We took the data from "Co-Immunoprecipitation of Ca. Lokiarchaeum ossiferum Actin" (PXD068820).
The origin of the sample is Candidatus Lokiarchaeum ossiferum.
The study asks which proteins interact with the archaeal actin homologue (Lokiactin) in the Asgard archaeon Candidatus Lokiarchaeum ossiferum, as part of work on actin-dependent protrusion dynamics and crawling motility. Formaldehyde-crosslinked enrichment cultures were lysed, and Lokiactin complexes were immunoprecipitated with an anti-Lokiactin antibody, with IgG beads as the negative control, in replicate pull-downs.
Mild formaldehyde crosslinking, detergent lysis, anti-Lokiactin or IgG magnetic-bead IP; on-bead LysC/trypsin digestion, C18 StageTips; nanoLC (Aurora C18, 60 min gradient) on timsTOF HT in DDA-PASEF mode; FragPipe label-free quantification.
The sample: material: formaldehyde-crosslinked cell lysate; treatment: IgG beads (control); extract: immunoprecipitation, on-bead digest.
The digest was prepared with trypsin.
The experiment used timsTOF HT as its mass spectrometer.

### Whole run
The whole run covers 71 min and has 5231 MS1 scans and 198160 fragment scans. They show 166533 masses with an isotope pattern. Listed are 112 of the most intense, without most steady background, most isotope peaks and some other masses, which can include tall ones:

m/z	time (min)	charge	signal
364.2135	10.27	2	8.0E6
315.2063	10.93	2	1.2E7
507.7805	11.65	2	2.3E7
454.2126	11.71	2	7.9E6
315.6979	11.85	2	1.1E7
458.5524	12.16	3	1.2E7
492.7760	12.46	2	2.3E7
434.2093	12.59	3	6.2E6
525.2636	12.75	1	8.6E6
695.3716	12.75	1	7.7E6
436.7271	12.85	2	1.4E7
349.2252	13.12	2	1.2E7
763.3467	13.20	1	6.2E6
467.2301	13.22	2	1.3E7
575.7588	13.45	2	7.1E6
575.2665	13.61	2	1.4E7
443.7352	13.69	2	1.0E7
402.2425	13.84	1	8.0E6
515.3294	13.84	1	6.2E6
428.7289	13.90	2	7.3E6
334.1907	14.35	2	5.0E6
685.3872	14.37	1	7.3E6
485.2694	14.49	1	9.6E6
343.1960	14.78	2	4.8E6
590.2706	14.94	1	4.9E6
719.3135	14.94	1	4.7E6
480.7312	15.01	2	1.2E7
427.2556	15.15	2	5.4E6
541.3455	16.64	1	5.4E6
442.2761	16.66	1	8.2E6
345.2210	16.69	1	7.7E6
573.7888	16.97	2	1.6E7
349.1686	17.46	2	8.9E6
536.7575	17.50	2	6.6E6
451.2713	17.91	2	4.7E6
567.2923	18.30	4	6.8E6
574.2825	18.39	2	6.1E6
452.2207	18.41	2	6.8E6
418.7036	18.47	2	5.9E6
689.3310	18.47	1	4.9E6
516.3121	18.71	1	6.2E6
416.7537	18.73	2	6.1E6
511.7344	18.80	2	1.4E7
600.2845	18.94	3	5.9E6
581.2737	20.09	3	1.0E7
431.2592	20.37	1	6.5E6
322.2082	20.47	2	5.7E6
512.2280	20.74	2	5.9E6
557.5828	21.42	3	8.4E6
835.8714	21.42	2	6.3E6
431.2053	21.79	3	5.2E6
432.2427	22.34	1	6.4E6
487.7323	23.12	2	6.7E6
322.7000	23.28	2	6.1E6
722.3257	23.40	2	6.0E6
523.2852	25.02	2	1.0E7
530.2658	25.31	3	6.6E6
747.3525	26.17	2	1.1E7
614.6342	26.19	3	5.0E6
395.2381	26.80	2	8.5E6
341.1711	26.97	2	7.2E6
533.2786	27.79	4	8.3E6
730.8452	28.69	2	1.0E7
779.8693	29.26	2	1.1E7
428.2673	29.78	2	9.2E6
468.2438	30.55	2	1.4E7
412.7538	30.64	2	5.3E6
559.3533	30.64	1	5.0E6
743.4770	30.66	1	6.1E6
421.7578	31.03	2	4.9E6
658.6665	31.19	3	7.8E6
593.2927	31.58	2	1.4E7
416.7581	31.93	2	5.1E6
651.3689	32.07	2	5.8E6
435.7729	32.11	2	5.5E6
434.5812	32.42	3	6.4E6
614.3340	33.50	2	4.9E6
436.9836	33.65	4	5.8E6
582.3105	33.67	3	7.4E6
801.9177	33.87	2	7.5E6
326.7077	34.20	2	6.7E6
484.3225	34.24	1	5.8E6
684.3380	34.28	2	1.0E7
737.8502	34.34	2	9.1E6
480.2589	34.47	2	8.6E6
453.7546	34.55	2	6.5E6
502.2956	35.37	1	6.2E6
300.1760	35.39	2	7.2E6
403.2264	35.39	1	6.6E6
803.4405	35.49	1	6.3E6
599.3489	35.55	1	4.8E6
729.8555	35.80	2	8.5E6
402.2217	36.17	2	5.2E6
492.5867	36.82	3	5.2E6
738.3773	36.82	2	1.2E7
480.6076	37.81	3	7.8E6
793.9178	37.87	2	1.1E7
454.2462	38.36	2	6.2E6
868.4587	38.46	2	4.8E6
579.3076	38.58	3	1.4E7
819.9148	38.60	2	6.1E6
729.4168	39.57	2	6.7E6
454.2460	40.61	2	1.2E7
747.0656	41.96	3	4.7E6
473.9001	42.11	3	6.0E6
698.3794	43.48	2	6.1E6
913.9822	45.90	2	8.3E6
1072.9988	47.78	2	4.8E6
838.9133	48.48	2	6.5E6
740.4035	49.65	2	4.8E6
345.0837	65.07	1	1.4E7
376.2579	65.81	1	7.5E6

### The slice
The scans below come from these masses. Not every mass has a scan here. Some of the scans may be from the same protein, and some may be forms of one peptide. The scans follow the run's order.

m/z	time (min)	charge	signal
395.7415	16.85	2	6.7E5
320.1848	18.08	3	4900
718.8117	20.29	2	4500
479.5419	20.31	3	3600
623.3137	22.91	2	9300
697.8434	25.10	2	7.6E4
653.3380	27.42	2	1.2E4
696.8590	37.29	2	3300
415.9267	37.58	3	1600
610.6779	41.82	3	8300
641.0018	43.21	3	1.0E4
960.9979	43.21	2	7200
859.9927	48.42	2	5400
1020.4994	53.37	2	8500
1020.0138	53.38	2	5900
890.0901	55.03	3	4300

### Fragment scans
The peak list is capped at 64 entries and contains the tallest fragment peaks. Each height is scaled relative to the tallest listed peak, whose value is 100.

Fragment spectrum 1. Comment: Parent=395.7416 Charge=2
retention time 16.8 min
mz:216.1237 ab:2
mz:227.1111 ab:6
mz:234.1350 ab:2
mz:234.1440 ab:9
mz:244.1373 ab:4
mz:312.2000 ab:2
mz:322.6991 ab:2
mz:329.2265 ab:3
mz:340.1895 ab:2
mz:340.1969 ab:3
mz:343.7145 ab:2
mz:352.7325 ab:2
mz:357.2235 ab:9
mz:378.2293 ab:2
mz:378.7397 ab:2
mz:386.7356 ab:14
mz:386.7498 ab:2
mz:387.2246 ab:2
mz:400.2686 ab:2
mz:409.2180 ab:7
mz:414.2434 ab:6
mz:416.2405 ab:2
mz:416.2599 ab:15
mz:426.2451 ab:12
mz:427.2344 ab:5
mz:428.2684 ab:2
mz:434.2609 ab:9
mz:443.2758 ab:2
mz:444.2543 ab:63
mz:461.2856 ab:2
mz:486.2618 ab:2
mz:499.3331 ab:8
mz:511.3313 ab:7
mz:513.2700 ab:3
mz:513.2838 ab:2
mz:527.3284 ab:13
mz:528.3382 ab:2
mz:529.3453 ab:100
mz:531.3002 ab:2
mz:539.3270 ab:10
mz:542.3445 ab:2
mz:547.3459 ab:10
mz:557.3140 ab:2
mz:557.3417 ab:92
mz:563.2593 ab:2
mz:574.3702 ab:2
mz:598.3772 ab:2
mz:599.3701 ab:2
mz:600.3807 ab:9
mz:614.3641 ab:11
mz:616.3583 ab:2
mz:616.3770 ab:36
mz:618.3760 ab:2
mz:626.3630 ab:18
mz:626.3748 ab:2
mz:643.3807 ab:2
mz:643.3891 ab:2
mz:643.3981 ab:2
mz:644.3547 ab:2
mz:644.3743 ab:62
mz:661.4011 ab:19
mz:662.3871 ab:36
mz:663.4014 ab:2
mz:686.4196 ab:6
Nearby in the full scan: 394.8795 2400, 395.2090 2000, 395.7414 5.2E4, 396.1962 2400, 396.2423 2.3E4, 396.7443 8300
Fragment matches:
529.3453 → a5
557.3417 → b5
444.2543 → b4
644.3743 → b6
616.3770 → a6
626.3630 → b6-H2O
416.2599 → a4
386.7356 → prec-H2O^2
426.2451 → b4-H2O
539.3270 → b5-H2O
547.3459 → y5
357.2235 → b3
434.2609 → y4
234.1440 → y2
686.4196 → y6-NH3
227.1111 → b2-NH3
427.2344 → b4-NH3
244.1373 → b2
329.2265 → a3
340.1969 → b3-NH3
387.2246 → prec-NH3^2
343.7145 → y6-NH3^2
Putative peptide: SRLSISK (very strong, 99%)

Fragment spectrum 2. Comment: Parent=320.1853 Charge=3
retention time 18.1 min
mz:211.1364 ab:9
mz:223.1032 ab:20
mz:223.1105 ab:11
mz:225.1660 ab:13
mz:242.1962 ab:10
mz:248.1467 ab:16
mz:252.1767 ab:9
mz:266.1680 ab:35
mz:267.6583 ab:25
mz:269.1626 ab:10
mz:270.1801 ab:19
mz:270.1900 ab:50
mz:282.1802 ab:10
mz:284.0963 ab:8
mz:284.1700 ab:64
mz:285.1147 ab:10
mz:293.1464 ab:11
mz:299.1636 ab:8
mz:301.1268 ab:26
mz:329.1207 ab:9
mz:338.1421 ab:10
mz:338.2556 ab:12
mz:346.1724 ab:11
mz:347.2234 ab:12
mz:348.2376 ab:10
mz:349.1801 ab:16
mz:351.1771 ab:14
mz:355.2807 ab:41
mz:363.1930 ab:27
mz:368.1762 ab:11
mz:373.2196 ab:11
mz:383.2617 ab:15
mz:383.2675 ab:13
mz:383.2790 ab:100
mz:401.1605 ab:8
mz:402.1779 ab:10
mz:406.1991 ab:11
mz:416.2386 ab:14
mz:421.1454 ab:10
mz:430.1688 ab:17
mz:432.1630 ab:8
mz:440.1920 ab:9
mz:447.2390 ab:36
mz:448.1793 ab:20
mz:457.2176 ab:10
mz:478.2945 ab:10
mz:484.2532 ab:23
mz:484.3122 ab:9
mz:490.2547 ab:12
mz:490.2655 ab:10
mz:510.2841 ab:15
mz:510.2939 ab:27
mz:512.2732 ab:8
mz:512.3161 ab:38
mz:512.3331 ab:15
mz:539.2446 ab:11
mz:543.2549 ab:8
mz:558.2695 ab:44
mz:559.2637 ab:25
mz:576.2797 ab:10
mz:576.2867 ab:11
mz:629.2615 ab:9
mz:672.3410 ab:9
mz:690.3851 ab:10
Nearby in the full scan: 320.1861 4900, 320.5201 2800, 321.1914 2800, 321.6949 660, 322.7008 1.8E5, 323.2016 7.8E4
Fragment matches: none
Putative peptide: unknown

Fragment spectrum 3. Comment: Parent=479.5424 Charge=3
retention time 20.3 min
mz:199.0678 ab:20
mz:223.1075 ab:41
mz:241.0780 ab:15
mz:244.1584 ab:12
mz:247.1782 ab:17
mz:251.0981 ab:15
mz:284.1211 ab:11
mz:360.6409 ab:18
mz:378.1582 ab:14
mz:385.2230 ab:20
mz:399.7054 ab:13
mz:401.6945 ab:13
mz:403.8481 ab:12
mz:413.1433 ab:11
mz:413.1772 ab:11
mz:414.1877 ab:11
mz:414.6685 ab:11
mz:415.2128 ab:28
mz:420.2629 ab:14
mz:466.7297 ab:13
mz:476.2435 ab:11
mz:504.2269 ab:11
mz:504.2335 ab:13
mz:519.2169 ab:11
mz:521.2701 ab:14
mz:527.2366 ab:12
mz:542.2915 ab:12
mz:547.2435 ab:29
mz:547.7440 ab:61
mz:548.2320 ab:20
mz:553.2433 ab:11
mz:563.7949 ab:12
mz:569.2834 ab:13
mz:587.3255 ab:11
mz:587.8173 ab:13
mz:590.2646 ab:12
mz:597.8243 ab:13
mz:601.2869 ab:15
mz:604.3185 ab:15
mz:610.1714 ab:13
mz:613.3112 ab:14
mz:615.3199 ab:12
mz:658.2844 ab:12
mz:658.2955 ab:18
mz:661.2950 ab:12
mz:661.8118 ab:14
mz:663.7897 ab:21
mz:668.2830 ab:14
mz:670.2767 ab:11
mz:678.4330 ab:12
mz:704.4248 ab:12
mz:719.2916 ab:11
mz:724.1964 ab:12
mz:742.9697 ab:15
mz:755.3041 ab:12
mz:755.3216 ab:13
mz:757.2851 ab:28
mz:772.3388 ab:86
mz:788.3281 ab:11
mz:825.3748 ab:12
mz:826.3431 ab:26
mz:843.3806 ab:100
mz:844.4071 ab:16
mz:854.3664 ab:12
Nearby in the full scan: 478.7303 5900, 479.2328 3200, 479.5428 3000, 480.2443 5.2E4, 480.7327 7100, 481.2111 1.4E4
Fragment matches:
843.3806 → y7
772.3388 → y6
547.2435 → y9^2
415.2128 → y3
826.3431 → y7-NH3
658.2955 → y5
378.1582 → y6-NH3^2
755.3216 → y6-NH3
825.3748 → y7-H2O
Putative peptide: EDVSYANDQMHK (strong, 90%)

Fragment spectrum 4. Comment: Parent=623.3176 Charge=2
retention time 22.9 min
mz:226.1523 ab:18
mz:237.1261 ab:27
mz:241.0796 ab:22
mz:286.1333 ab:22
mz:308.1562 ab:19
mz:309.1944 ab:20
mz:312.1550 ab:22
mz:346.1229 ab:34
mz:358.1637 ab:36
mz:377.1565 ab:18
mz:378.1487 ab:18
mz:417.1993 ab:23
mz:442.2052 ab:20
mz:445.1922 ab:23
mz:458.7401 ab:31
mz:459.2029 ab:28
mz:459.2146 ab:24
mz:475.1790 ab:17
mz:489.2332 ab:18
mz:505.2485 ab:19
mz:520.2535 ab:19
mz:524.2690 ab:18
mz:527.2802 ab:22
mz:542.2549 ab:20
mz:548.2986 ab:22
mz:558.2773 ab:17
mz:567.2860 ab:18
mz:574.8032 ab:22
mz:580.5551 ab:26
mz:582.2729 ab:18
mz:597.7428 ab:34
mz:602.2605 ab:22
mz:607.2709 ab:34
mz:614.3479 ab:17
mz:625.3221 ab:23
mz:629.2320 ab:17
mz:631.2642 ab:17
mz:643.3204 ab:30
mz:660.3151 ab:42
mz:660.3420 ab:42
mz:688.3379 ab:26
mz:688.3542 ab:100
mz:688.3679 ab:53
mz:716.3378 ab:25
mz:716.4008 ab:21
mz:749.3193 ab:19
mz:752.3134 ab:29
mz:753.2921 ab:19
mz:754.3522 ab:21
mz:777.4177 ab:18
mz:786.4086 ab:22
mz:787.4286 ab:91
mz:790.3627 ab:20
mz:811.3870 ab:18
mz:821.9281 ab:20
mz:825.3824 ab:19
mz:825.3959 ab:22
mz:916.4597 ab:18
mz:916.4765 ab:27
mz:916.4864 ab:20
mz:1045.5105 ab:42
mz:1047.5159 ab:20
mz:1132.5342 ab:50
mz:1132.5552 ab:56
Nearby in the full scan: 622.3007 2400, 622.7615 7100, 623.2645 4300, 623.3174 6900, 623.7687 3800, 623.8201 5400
Fragment matches:
787.4286 → y7
1132.5552 → y10
688.3679 → y6
1045.5105 → y9
358.1637 → int(EEV)
346.1229 → int(SEE)
458.7401 → y8^2
459.2029 → b4
916.4765 → y8
445.1922 → int(SEEV)
312.1550 → b3-H2O
558.2773 → b5
Putative peptide: ISEEVGEQQVK (very strong, 99%)

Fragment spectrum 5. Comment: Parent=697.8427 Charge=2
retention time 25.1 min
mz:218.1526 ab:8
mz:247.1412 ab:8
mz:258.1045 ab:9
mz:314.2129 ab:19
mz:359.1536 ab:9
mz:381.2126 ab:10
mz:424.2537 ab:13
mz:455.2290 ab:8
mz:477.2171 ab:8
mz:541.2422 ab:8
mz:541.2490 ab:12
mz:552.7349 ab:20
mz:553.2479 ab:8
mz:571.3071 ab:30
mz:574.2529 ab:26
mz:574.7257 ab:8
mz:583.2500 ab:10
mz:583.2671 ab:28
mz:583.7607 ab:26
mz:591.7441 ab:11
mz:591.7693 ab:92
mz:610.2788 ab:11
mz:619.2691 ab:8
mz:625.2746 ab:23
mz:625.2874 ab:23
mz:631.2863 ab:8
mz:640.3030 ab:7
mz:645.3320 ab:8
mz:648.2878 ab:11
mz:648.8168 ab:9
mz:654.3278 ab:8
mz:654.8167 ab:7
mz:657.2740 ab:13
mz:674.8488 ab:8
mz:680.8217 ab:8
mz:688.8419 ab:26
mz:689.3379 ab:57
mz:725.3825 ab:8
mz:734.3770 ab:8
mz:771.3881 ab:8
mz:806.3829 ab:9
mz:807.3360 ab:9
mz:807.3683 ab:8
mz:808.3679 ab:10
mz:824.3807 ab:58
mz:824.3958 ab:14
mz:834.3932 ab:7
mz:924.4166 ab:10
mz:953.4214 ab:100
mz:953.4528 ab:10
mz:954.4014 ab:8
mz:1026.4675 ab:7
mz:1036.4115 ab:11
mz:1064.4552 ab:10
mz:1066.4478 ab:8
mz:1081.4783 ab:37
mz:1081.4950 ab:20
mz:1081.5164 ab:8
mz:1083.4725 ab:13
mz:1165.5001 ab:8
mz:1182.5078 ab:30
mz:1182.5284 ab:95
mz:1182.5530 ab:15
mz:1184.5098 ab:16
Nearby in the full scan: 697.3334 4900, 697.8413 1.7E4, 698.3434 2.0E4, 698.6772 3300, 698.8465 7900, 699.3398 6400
Fragment matches:
953.4214 → y8
1182.5284 → y10
591.7693 → y10^2
824.3807 → y7
689.3379 → prec-NH3^2
1081.4783 → y9
571.3071 → b5
688.8419 → prec-H2O^2
625.2874 → y5
314.2129 → b3
424.2537 → b4-H2O
583.2500 → y10-NH3^2
1064.4552 → y9-NH3
381.2126 → y3
807.3360 → y7-NH3
806.3829 → y7-H2O
218.1526 → y2
477.2171 → y8^2
541.2422 → y9^2
1165.5001 → y10-NH3
Putative peptide: VITQEQADEYAK (very strong, 99%)

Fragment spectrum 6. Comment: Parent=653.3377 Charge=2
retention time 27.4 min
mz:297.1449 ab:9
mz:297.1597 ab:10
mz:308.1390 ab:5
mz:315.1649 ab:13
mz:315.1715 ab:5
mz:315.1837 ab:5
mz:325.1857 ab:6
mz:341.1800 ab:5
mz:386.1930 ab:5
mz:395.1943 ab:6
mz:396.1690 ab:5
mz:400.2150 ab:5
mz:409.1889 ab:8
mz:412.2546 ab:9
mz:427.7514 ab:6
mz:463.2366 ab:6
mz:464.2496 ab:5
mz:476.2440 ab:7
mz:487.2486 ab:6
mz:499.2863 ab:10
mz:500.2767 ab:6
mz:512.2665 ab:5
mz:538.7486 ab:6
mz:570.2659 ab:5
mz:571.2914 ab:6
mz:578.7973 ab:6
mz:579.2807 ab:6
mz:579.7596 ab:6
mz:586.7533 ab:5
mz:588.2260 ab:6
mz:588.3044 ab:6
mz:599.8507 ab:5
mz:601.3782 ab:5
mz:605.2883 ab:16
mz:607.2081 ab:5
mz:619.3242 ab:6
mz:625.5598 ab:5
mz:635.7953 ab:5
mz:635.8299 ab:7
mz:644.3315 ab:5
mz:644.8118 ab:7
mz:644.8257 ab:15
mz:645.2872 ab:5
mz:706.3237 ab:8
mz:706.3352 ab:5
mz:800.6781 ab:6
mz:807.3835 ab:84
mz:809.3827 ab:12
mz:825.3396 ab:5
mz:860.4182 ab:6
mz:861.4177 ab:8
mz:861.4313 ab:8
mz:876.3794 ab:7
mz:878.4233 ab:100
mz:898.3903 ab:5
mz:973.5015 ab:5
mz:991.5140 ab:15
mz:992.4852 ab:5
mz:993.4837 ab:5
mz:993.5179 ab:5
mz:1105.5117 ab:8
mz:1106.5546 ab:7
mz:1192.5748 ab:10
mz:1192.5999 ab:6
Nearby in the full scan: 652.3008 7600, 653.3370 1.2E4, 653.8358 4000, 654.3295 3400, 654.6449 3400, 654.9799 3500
Fragment matches:
878.4233 → y8
807.3835 → y7
605.2883 → y5
644.8257 → prec-NH3^2
991.5140 → y9
315.1649 → b3
499.2863 → b5
1192.5748 → y11
297.1597 → b3-H2O
476.2440 → y4
395.1943 → y7-H2O^2
487.2486 → y9-H2O^2
860.4182 → y8-H2O
400.2150 → int(NLAT)
973.5015 → y9-H2O
706.3352 → y6
644.3315 → prec-H2O^2
Putative peptide: ISNLATTEDVSR (very strong, 99%)

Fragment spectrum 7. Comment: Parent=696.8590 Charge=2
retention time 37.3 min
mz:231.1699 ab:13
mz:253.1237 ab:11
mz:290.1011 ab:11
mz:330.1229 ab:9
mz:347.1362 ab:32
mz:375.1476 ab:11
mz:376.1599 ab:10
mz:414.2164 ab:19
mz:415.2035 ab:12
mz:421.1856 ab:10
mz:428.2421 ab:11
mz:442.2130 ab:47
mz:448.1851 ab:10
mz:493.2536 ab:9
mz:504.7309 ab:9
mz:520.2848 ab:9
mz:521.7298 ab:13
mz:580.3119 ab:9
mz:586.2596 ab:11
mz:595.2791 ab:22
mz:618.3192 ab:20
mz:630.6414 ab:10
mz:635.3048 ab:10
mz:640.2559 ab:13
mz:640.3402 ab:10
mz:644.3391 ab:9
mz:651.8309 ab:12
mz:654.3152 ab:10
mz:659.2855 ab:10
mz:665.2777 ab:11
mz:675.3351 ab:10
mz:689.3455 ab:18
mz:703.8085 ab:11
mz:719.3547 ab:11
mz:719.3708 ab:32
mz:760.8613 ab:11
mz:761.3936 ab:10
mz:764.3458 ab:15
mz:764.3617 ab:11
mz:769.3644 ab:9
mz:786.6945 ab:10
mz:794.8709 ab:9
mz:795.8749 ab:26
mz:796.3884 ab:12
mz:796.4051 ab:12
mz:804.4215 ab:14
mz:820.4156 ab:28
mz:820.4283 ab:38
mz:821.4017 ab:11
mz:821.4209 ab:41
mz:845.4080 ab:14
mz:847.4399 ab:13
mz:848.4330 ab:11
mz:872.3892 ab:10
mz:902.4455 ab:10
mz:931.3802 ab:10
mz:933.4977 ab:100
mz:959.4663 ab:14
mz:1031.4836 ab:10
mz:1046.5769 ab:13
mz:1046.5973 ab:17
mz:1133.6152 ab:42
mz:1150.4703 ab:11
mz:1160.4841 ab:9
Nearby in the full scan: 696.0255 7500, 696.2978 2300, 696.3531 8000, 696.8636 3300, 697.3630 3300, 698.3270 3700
Fragment matches:
933.4977 → y9
442.2130 → b4-H2O
1133.6152 → y11
719.3708 → y7
347.1362 → b3
820.4156 → y8
618.3192 → y6
1046.5769 → y10
375.1476 → int(TGES)
Putative peptide: MQSIITTGESVAR (very strong, 99%)

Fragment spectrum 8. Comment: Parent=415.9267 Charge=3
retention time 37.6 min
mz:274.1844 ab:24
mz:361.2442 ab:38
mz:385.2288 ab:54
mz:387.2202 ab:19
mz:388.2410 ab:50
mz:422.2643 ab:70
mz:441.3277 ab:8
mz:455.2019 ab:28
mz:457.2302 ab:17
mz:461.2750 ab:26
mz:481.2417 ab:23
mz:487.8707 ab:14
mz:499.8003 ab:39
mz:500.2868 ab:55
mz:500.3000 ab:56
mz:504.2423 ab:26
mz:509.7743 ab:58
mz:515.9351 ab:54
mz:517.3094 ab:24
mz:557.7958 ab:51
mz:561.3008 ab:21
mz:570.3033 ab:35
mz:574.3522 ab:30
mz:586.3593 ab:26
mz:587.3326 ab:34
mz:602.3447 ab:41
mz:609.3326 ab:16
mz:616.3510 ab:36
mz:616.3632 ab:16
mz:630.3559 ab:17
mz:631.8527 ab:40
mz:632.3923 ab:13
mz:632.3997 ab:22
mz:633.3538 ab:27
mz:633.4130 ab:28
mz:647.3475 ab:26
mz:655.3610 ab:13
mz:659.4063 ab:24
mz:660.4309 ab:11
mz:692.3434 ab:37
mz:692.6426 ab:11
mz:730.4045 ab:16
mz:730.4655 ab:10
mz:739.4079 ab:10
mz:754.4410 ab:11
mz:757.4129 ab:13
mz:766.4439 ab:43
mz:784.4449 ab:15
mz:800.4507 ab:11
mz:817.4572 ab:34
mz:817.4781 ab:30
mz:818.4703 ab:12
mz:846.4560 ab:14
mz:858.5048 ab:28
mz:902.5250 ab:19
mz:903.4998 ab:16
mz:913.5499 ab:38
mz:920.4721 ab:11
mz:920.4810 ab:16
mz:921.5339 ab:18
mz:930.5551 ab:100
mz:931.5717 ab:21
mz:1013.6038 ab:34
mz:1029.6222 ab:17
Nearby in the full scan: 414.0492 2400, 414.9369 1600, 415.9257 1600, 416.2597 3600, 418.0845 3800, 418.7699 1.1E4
Fragment matches: none
Putative peptide: no peptide assigned

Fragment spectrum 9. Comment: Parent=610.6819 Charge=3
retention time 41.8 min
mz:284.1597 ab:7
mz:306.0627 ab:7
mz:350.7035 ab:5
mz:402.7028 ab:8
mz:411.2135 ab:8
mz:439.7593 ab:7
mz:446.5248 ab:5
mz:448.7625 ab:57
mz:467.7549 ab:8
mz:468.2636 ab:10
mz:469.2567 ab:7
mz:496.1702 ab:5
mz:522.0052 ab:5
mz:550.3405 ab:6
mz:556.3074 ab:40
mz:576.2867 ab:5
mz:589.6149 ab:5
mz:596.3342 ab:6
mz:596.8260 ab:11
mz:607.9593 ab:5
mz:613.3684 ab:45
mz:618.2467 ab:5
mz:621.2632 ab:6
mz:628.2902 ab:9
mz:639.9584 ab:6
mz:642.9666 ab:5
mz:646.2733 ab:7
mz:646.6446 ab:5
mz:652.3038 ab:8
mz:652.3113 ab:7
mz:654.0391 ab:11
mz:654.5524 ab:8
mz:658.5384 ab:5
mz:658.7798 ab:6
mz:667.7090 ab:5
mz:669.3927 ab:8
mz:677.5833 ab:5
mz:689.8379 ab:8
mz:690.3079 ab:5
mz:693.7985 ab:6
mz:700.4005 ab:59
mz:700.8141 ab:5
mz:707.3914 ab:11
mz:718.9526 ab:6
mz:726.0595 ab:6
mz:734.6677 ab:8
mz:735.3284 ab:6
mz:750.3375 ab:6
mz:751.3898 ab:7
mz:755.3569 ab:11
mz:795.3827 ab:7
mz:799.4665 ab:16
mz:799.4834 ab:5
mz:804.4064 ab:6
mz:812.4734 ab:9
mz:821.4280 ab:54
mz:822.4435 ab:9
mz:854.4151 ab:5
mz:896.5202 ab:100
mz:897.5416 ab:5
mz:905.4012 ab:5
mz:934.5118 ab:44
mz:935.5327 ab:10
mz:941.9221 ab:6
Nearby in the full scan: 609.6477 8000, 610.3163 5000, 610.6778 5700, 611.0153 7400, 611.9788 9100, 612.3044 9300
Fragment matches:
896.5202 → y8
700.4005 → y6
448.7625 → y8^2
821.4280 → b7
613.3684 → y5
934.5118 → b8
799.4665 → y7
707.3914 → b6
411.2135 → b7^2
467.7549 → b8^2
402.7028 → b7-NH3^2
439.7593 → y8-H2O^2
284.1597 → int(PVS)
804.4064 → b7-NH3
350.7035 → y6^2
576.2867 → b5-H2O
Putative peptide: TQIHNLNLPVSPQQIK (strong, 90%)

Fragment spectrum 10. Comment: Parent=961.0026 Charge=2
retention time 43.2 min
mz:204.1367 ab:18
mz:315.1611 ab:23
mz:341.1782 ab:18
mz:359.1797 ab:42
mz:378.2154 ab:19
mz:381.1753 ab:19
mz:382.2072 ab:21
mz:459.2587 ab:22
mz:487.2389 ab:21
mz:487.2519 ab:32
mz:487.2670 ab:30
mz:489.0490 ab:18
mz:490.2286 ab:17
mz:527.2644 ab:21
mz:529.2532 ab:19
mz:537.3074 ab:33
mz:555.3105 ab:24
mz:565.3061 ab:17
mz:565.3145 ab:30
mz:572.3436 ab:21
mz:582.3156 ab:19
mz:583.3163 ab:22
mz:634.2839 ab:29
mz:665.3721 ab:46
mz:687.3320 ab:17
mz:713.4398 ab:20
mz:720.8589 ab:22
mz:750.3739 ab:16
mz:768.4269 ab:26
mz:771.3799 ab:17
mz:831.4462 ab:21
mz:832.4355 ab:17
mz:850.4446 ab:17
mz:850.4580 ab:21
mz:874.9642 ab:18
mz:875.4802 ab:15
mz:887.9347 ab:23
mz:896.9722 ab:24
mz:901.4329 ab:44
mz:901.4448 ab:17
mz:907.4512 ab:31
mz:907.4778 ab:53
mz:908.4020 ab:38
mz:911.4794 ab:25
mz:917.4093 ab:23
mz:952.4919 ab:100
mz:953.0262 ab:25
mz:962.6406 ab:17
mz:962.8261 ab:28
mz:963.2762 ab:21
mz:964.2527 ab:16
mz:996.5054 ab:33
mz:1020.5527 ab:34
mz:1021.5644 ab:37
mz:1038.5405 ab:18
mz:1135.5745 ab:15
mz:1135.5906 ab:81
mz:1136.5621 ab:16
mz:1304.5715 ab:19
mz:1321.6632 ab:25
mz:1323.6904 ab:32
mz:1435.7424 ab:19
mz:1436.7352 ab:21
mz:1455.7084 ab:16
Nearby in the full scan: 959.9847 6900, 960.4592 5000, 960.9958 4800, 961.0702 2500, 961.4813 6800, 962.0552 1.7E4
Fragment matches:
952.4919 → prec-NH3^2
1135.5906 → y10
907.4778 → y8
665.3721 → y5
1021.5644 → y9 isotope
1020.5527 → y9
996.5054 → b9-H2O
537.3074 → y4
487.2519 → b5
1321.6632 → y11
887.9347 → b16^2
583.3163 → b6-NH3
459.2587 → a5
831.4462 → y14^2
850.4580 → y7
582.3156 → b6-H2O
874.9642 → y15^2
341.1782 → b4-H2O
901.4448 → b8
1455.7084 → b14
Putative peptide: TASVQIWDLGGQQAYRK (very strong, 99%)

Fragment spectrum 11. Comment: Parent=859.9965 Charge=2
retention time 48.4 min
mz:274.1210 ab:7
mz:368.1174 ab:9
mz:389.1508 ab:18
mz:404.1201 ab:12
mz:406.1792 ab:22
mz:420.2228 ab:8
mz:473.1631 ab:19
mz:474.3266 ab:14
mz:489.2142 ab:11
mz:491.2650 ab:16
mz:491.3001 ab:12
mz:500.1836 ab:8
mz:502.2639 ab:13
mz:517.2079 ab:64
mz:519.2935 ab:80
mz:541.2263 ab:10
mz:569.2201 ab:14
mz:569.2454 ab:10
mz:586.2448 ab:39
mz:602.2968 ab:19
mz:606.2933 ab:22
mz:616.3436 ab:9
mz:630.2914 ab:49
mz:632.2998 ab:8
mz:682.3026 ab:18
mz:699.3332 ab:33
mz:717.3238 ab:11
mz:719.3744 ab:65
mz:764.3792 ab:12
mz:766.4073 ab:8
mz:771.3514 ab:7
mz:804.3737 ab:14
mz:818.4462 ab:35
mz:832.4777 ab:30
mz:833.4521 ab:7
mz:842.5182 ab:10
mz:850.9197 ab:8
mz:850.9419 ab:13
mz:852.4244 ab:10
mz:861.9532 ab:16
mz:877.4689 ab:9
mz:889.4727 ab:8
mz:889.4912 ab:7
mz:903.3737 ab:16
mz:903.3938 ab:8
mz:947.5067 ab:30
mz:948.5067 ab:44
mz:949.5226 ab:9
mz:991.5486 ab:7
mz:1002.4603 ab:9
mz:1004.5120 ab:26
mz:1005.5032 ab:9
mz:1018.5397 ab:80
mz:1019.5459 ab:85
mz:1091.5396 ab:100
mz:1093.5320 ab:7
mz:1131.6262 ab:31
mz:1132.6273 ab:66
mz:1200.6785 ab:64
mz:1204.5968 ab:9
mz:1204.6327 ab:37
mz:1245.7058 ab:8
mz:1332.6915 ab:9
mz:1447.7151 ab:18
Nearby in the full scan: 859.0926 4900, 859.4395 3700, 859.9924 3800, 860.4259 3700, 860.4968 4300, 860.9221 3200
Fragment matches:
519.2935 → b4
1200.6785 → y12
502.2639 → b4-NH3
491.3001 → a4
764.3792 → y8
842.5182 → b7
877.4689 → y9
616.3436 → b5
Putative peptide: KYNIPLILTSAATGEK (strong, 90%)

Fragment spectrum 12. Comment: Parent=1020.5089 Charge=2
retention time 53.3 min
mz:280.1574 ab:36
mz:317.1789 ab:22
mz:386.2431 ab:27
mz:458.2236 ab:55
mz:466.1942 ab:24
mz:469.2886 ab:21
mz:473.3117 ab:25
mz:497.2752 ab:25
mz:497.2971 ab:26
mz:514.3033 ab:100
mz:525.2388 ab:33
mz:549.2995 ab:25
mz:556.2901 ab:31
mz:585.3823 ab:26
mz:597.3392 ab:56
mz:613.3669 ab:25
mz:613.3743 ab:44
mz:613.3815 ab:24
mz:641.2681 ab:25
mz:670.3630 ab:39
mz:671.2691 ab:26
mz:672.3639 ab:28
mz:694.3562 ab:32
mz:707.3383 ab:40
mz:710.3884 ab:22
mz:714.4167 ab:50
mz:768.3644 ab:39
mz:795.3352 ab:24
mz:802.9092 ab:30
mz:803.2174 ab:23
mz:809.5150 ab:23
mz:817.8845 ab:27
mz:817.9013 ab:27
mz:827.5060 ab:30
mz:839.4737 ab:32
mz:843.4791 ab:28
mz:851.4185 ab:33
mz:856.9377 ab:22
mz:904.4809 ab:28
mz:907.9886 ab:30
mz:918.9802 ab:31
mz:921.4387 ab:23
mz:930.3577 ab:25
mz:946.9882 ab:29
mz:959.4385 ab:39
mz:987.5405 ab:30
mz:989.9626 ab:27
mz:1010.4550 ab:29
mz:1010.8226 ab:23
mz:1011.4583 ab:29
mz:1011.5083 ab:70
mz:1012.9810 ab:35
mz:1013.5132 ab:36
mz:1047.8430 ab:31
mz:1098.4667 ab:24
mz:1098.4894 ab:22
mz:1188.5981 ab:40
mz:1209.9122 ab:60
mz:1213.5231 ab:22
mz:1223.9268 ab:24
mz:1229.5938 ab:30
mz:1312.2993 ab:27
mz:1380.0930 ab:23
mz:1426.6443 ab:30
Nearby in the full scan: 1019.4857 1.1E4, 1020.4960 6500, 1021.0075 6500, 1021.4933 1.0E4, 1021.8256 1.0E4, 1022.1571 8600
Fragment matches:
514.3033 → b5
1011.5083 → prec-NH3^2
714.4167 → b7
613.3743 → b6
1426.6443 → y12
827.5060 → b8
1011.4583 → y8 isotope
1010.4550 → y8
Putative peptide: FGPLVVTIDSNENSLYDR via the M+1 peak (weak, 45%) / anything else (weak, 55%)

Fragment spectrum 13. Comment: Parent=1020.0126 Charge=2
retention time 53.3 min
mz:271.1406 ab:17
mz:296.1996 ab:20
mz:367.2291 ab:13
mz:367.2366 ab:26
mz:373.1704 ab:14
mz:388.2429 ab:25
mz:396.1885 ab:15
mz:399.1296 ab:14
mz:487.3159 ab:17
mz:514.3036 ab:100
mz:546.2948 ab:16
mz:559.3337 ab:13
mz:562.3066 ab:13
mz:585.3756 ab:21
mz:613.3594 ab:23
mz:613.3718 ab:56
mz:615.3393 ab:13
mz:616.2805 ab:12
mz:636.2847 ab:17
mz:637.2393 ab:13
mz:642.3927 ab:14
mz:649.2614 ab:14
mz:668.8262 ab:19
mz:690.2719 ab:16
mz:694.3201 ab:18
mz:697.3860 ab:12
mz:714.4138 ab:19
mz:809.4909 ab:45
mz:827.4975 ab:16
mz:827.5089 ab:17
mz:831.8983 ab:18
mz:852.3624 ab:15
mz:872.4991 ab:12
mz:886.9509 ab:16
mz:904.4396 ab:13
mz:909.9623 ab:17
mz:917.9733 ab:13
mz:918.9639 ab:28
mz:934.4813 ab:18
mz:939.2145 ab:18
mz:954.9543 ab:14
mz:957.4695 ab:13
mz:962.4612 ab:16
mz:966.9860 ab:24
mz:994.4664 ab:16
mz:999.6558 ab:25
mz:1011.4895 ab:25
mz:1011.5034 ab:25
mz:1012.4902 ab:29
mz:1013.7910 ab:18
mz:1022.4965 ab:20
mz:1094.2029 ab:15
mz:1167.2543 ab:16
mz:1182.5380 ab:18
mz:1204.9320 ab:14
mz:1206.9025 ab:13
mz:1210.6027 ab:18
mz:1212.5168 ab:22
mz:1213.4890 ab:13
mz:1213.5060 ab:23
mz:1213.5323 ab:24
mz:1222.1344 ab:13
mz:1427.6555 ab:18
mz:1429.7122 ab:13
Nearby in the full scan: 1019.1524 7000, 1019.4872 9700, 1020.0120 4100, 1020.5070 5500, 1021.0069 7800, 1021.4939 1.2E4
Fragment matches:
514.3036 → b5
613.3718 → b6
809.4909 → b8-H2O
367.2366 → int(GPLV)
1011.4895 → prec-NH3^2
1212.5168 → y10
585.3756 → a6
714.4138 → b7
827.4975 → b8
917.9733 → y16^2
Putative peptide: FGPLVVTIDSNENSLYDR (strong, 90%)

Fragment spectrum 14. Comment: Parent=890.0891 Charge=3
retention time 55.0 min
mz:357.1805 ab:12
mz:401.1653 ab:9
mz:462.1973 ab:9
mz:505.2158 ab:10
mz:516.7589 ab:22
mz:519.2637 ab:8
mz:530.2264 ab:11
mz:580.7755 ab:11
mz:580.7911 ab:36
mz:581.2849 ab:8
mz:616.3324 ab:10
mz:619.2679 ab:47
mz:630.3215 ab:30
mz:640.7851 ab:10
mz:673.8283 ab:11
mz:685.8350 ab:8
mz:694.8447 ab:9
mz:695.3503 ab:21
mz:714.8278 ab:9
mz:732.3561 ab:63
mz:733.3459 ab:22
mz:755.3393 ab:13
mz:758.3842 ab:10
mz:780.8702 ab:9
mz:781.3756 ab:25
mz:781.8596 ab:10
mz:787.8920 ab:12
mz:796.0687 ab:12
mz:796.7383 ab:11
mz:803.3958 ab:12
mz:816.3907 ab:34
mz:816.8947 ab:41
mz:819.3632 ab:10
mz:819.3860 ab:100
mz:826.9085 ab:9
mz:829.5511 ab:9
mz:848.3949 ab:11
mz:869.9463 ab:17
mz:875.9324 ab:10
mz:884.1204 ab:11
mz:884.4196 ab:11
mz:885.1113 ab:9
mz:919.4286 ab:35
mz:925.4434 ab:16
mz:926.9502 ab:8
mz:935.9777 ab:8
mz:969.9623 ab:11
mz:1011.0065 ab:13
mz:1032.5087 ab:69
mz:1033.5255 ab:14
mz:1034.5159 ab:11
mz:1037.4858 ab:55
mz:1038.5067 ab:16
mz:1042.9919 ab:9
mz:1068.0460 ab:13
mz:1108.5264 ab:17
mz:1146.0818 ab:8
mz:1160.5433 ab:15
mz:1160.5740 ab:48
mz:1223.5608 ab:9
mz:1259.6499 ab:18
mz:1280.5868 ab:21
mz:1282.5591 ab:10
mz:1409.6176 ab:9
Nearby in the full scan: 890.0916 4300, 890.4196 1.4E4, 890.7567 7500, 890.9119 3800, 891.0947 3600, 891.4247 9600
Fragment matches:
819.3860 → y7
1032.5087 → b9
732.3561 → y6
1037.4858 → y9
1160.5740 → b10
619.2679 → y5
816.8947 → b15^2 isotope
580.7911 → b10^2
919.4286 → b8
816.3907 → b15^2
630.3215 → b11^2
516.7589 → b9^2
1280.5868 → y12
1259.6499 → b11
1108.5264 → y10
925.4434 → b17^2
884.4196 → prec-NH3^3
848.3949 → b7
640.7851 → y12^2
1409.6176 → y13
780.8702 → b14^2
1223.5608 → y11
694.8447 → b12^2
401.1653 → int(VEGD)
685.8350 → b12-H2O^2
Putative peptide: DVFVHYSAIQVEGDAFASLNENDK (very strong, 99%)

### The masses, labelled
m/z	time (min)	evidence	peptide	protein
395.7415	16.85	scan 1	SRLSISK	-
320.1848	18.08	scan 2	unassigned	-
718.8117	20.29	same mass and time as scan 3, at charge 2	EDVSYANDQMHK	purD
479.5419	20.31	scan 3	EDVSYANDQMHK	purD
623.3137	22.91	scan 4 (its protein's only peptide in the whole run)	ISEEVGEQQVK	Fused isobutyryl-CoA mutase (A0ABY6I248) (rests on one peptide)
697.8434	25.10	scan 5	VITQEQADEYAK	GTP-binding protein (A0ABY6I2G3)
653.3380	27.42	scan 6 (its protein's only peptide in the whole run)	ISNLATTEDVSR	Zinc-ribbon domain-containing protein (A0ABY6HW44) (rests on one peptide)
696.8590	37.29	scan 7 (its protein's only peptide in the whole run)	MQSIITTGESVAR	Uncharacterized protein (A0ABY6HJW5) (rests on one peptide)
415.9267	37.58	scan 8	unassigned	-
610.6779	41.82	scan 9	TQIHNLNLPVSPQQIK	L(+)-tartrate dehydratase subunit beta (A0ABY6HRM3)
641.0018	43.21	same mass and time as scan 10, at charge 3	TASVQIWDLGGQQAYRK	GTP-binding protein (A0ABY6I2G3)
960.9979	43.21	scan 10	TASVQIWDLGGQQAYRK	GTP-binding protein (A0ABY6I2G3)
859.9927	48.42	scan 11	KYNIPLILTSAATGEK	GTP-binding protein (A0ABY6I2G3)
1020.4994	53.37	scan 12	FGPLVVTIDSNENSLYDR via the M+1 peak (only a guess)	L(+)-tartrate dehydratase subunit beta (A0ABY6HRM3), if the peptide is right
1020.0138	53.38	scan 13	FGPLVVTIDSNENSLYDR	L(+)-tartrate dehydratase subunit beta (A0ABY6HRM3)
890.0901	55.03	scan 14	DVFVHYSAIQVEGDAFASLNENDK	CSD domain-containing protein (A0ABY6HNC1)

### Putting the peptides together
- Scans 5, 10 and 11: 3 peptides of GTP-binding protein (NEF87_005027, A0ABY6I2G3). These scans cover residues 57-73 and 131-158 of its 174 residues.
- Scans 9 and 13: 2 peptides of L(+)-tartrate dehydratase subunit beta (NEF87_001404, A0ABY6HRM3). These scans cover residues 2-17 and 166-183 of its 183 residues. Scan 12 may belong here too.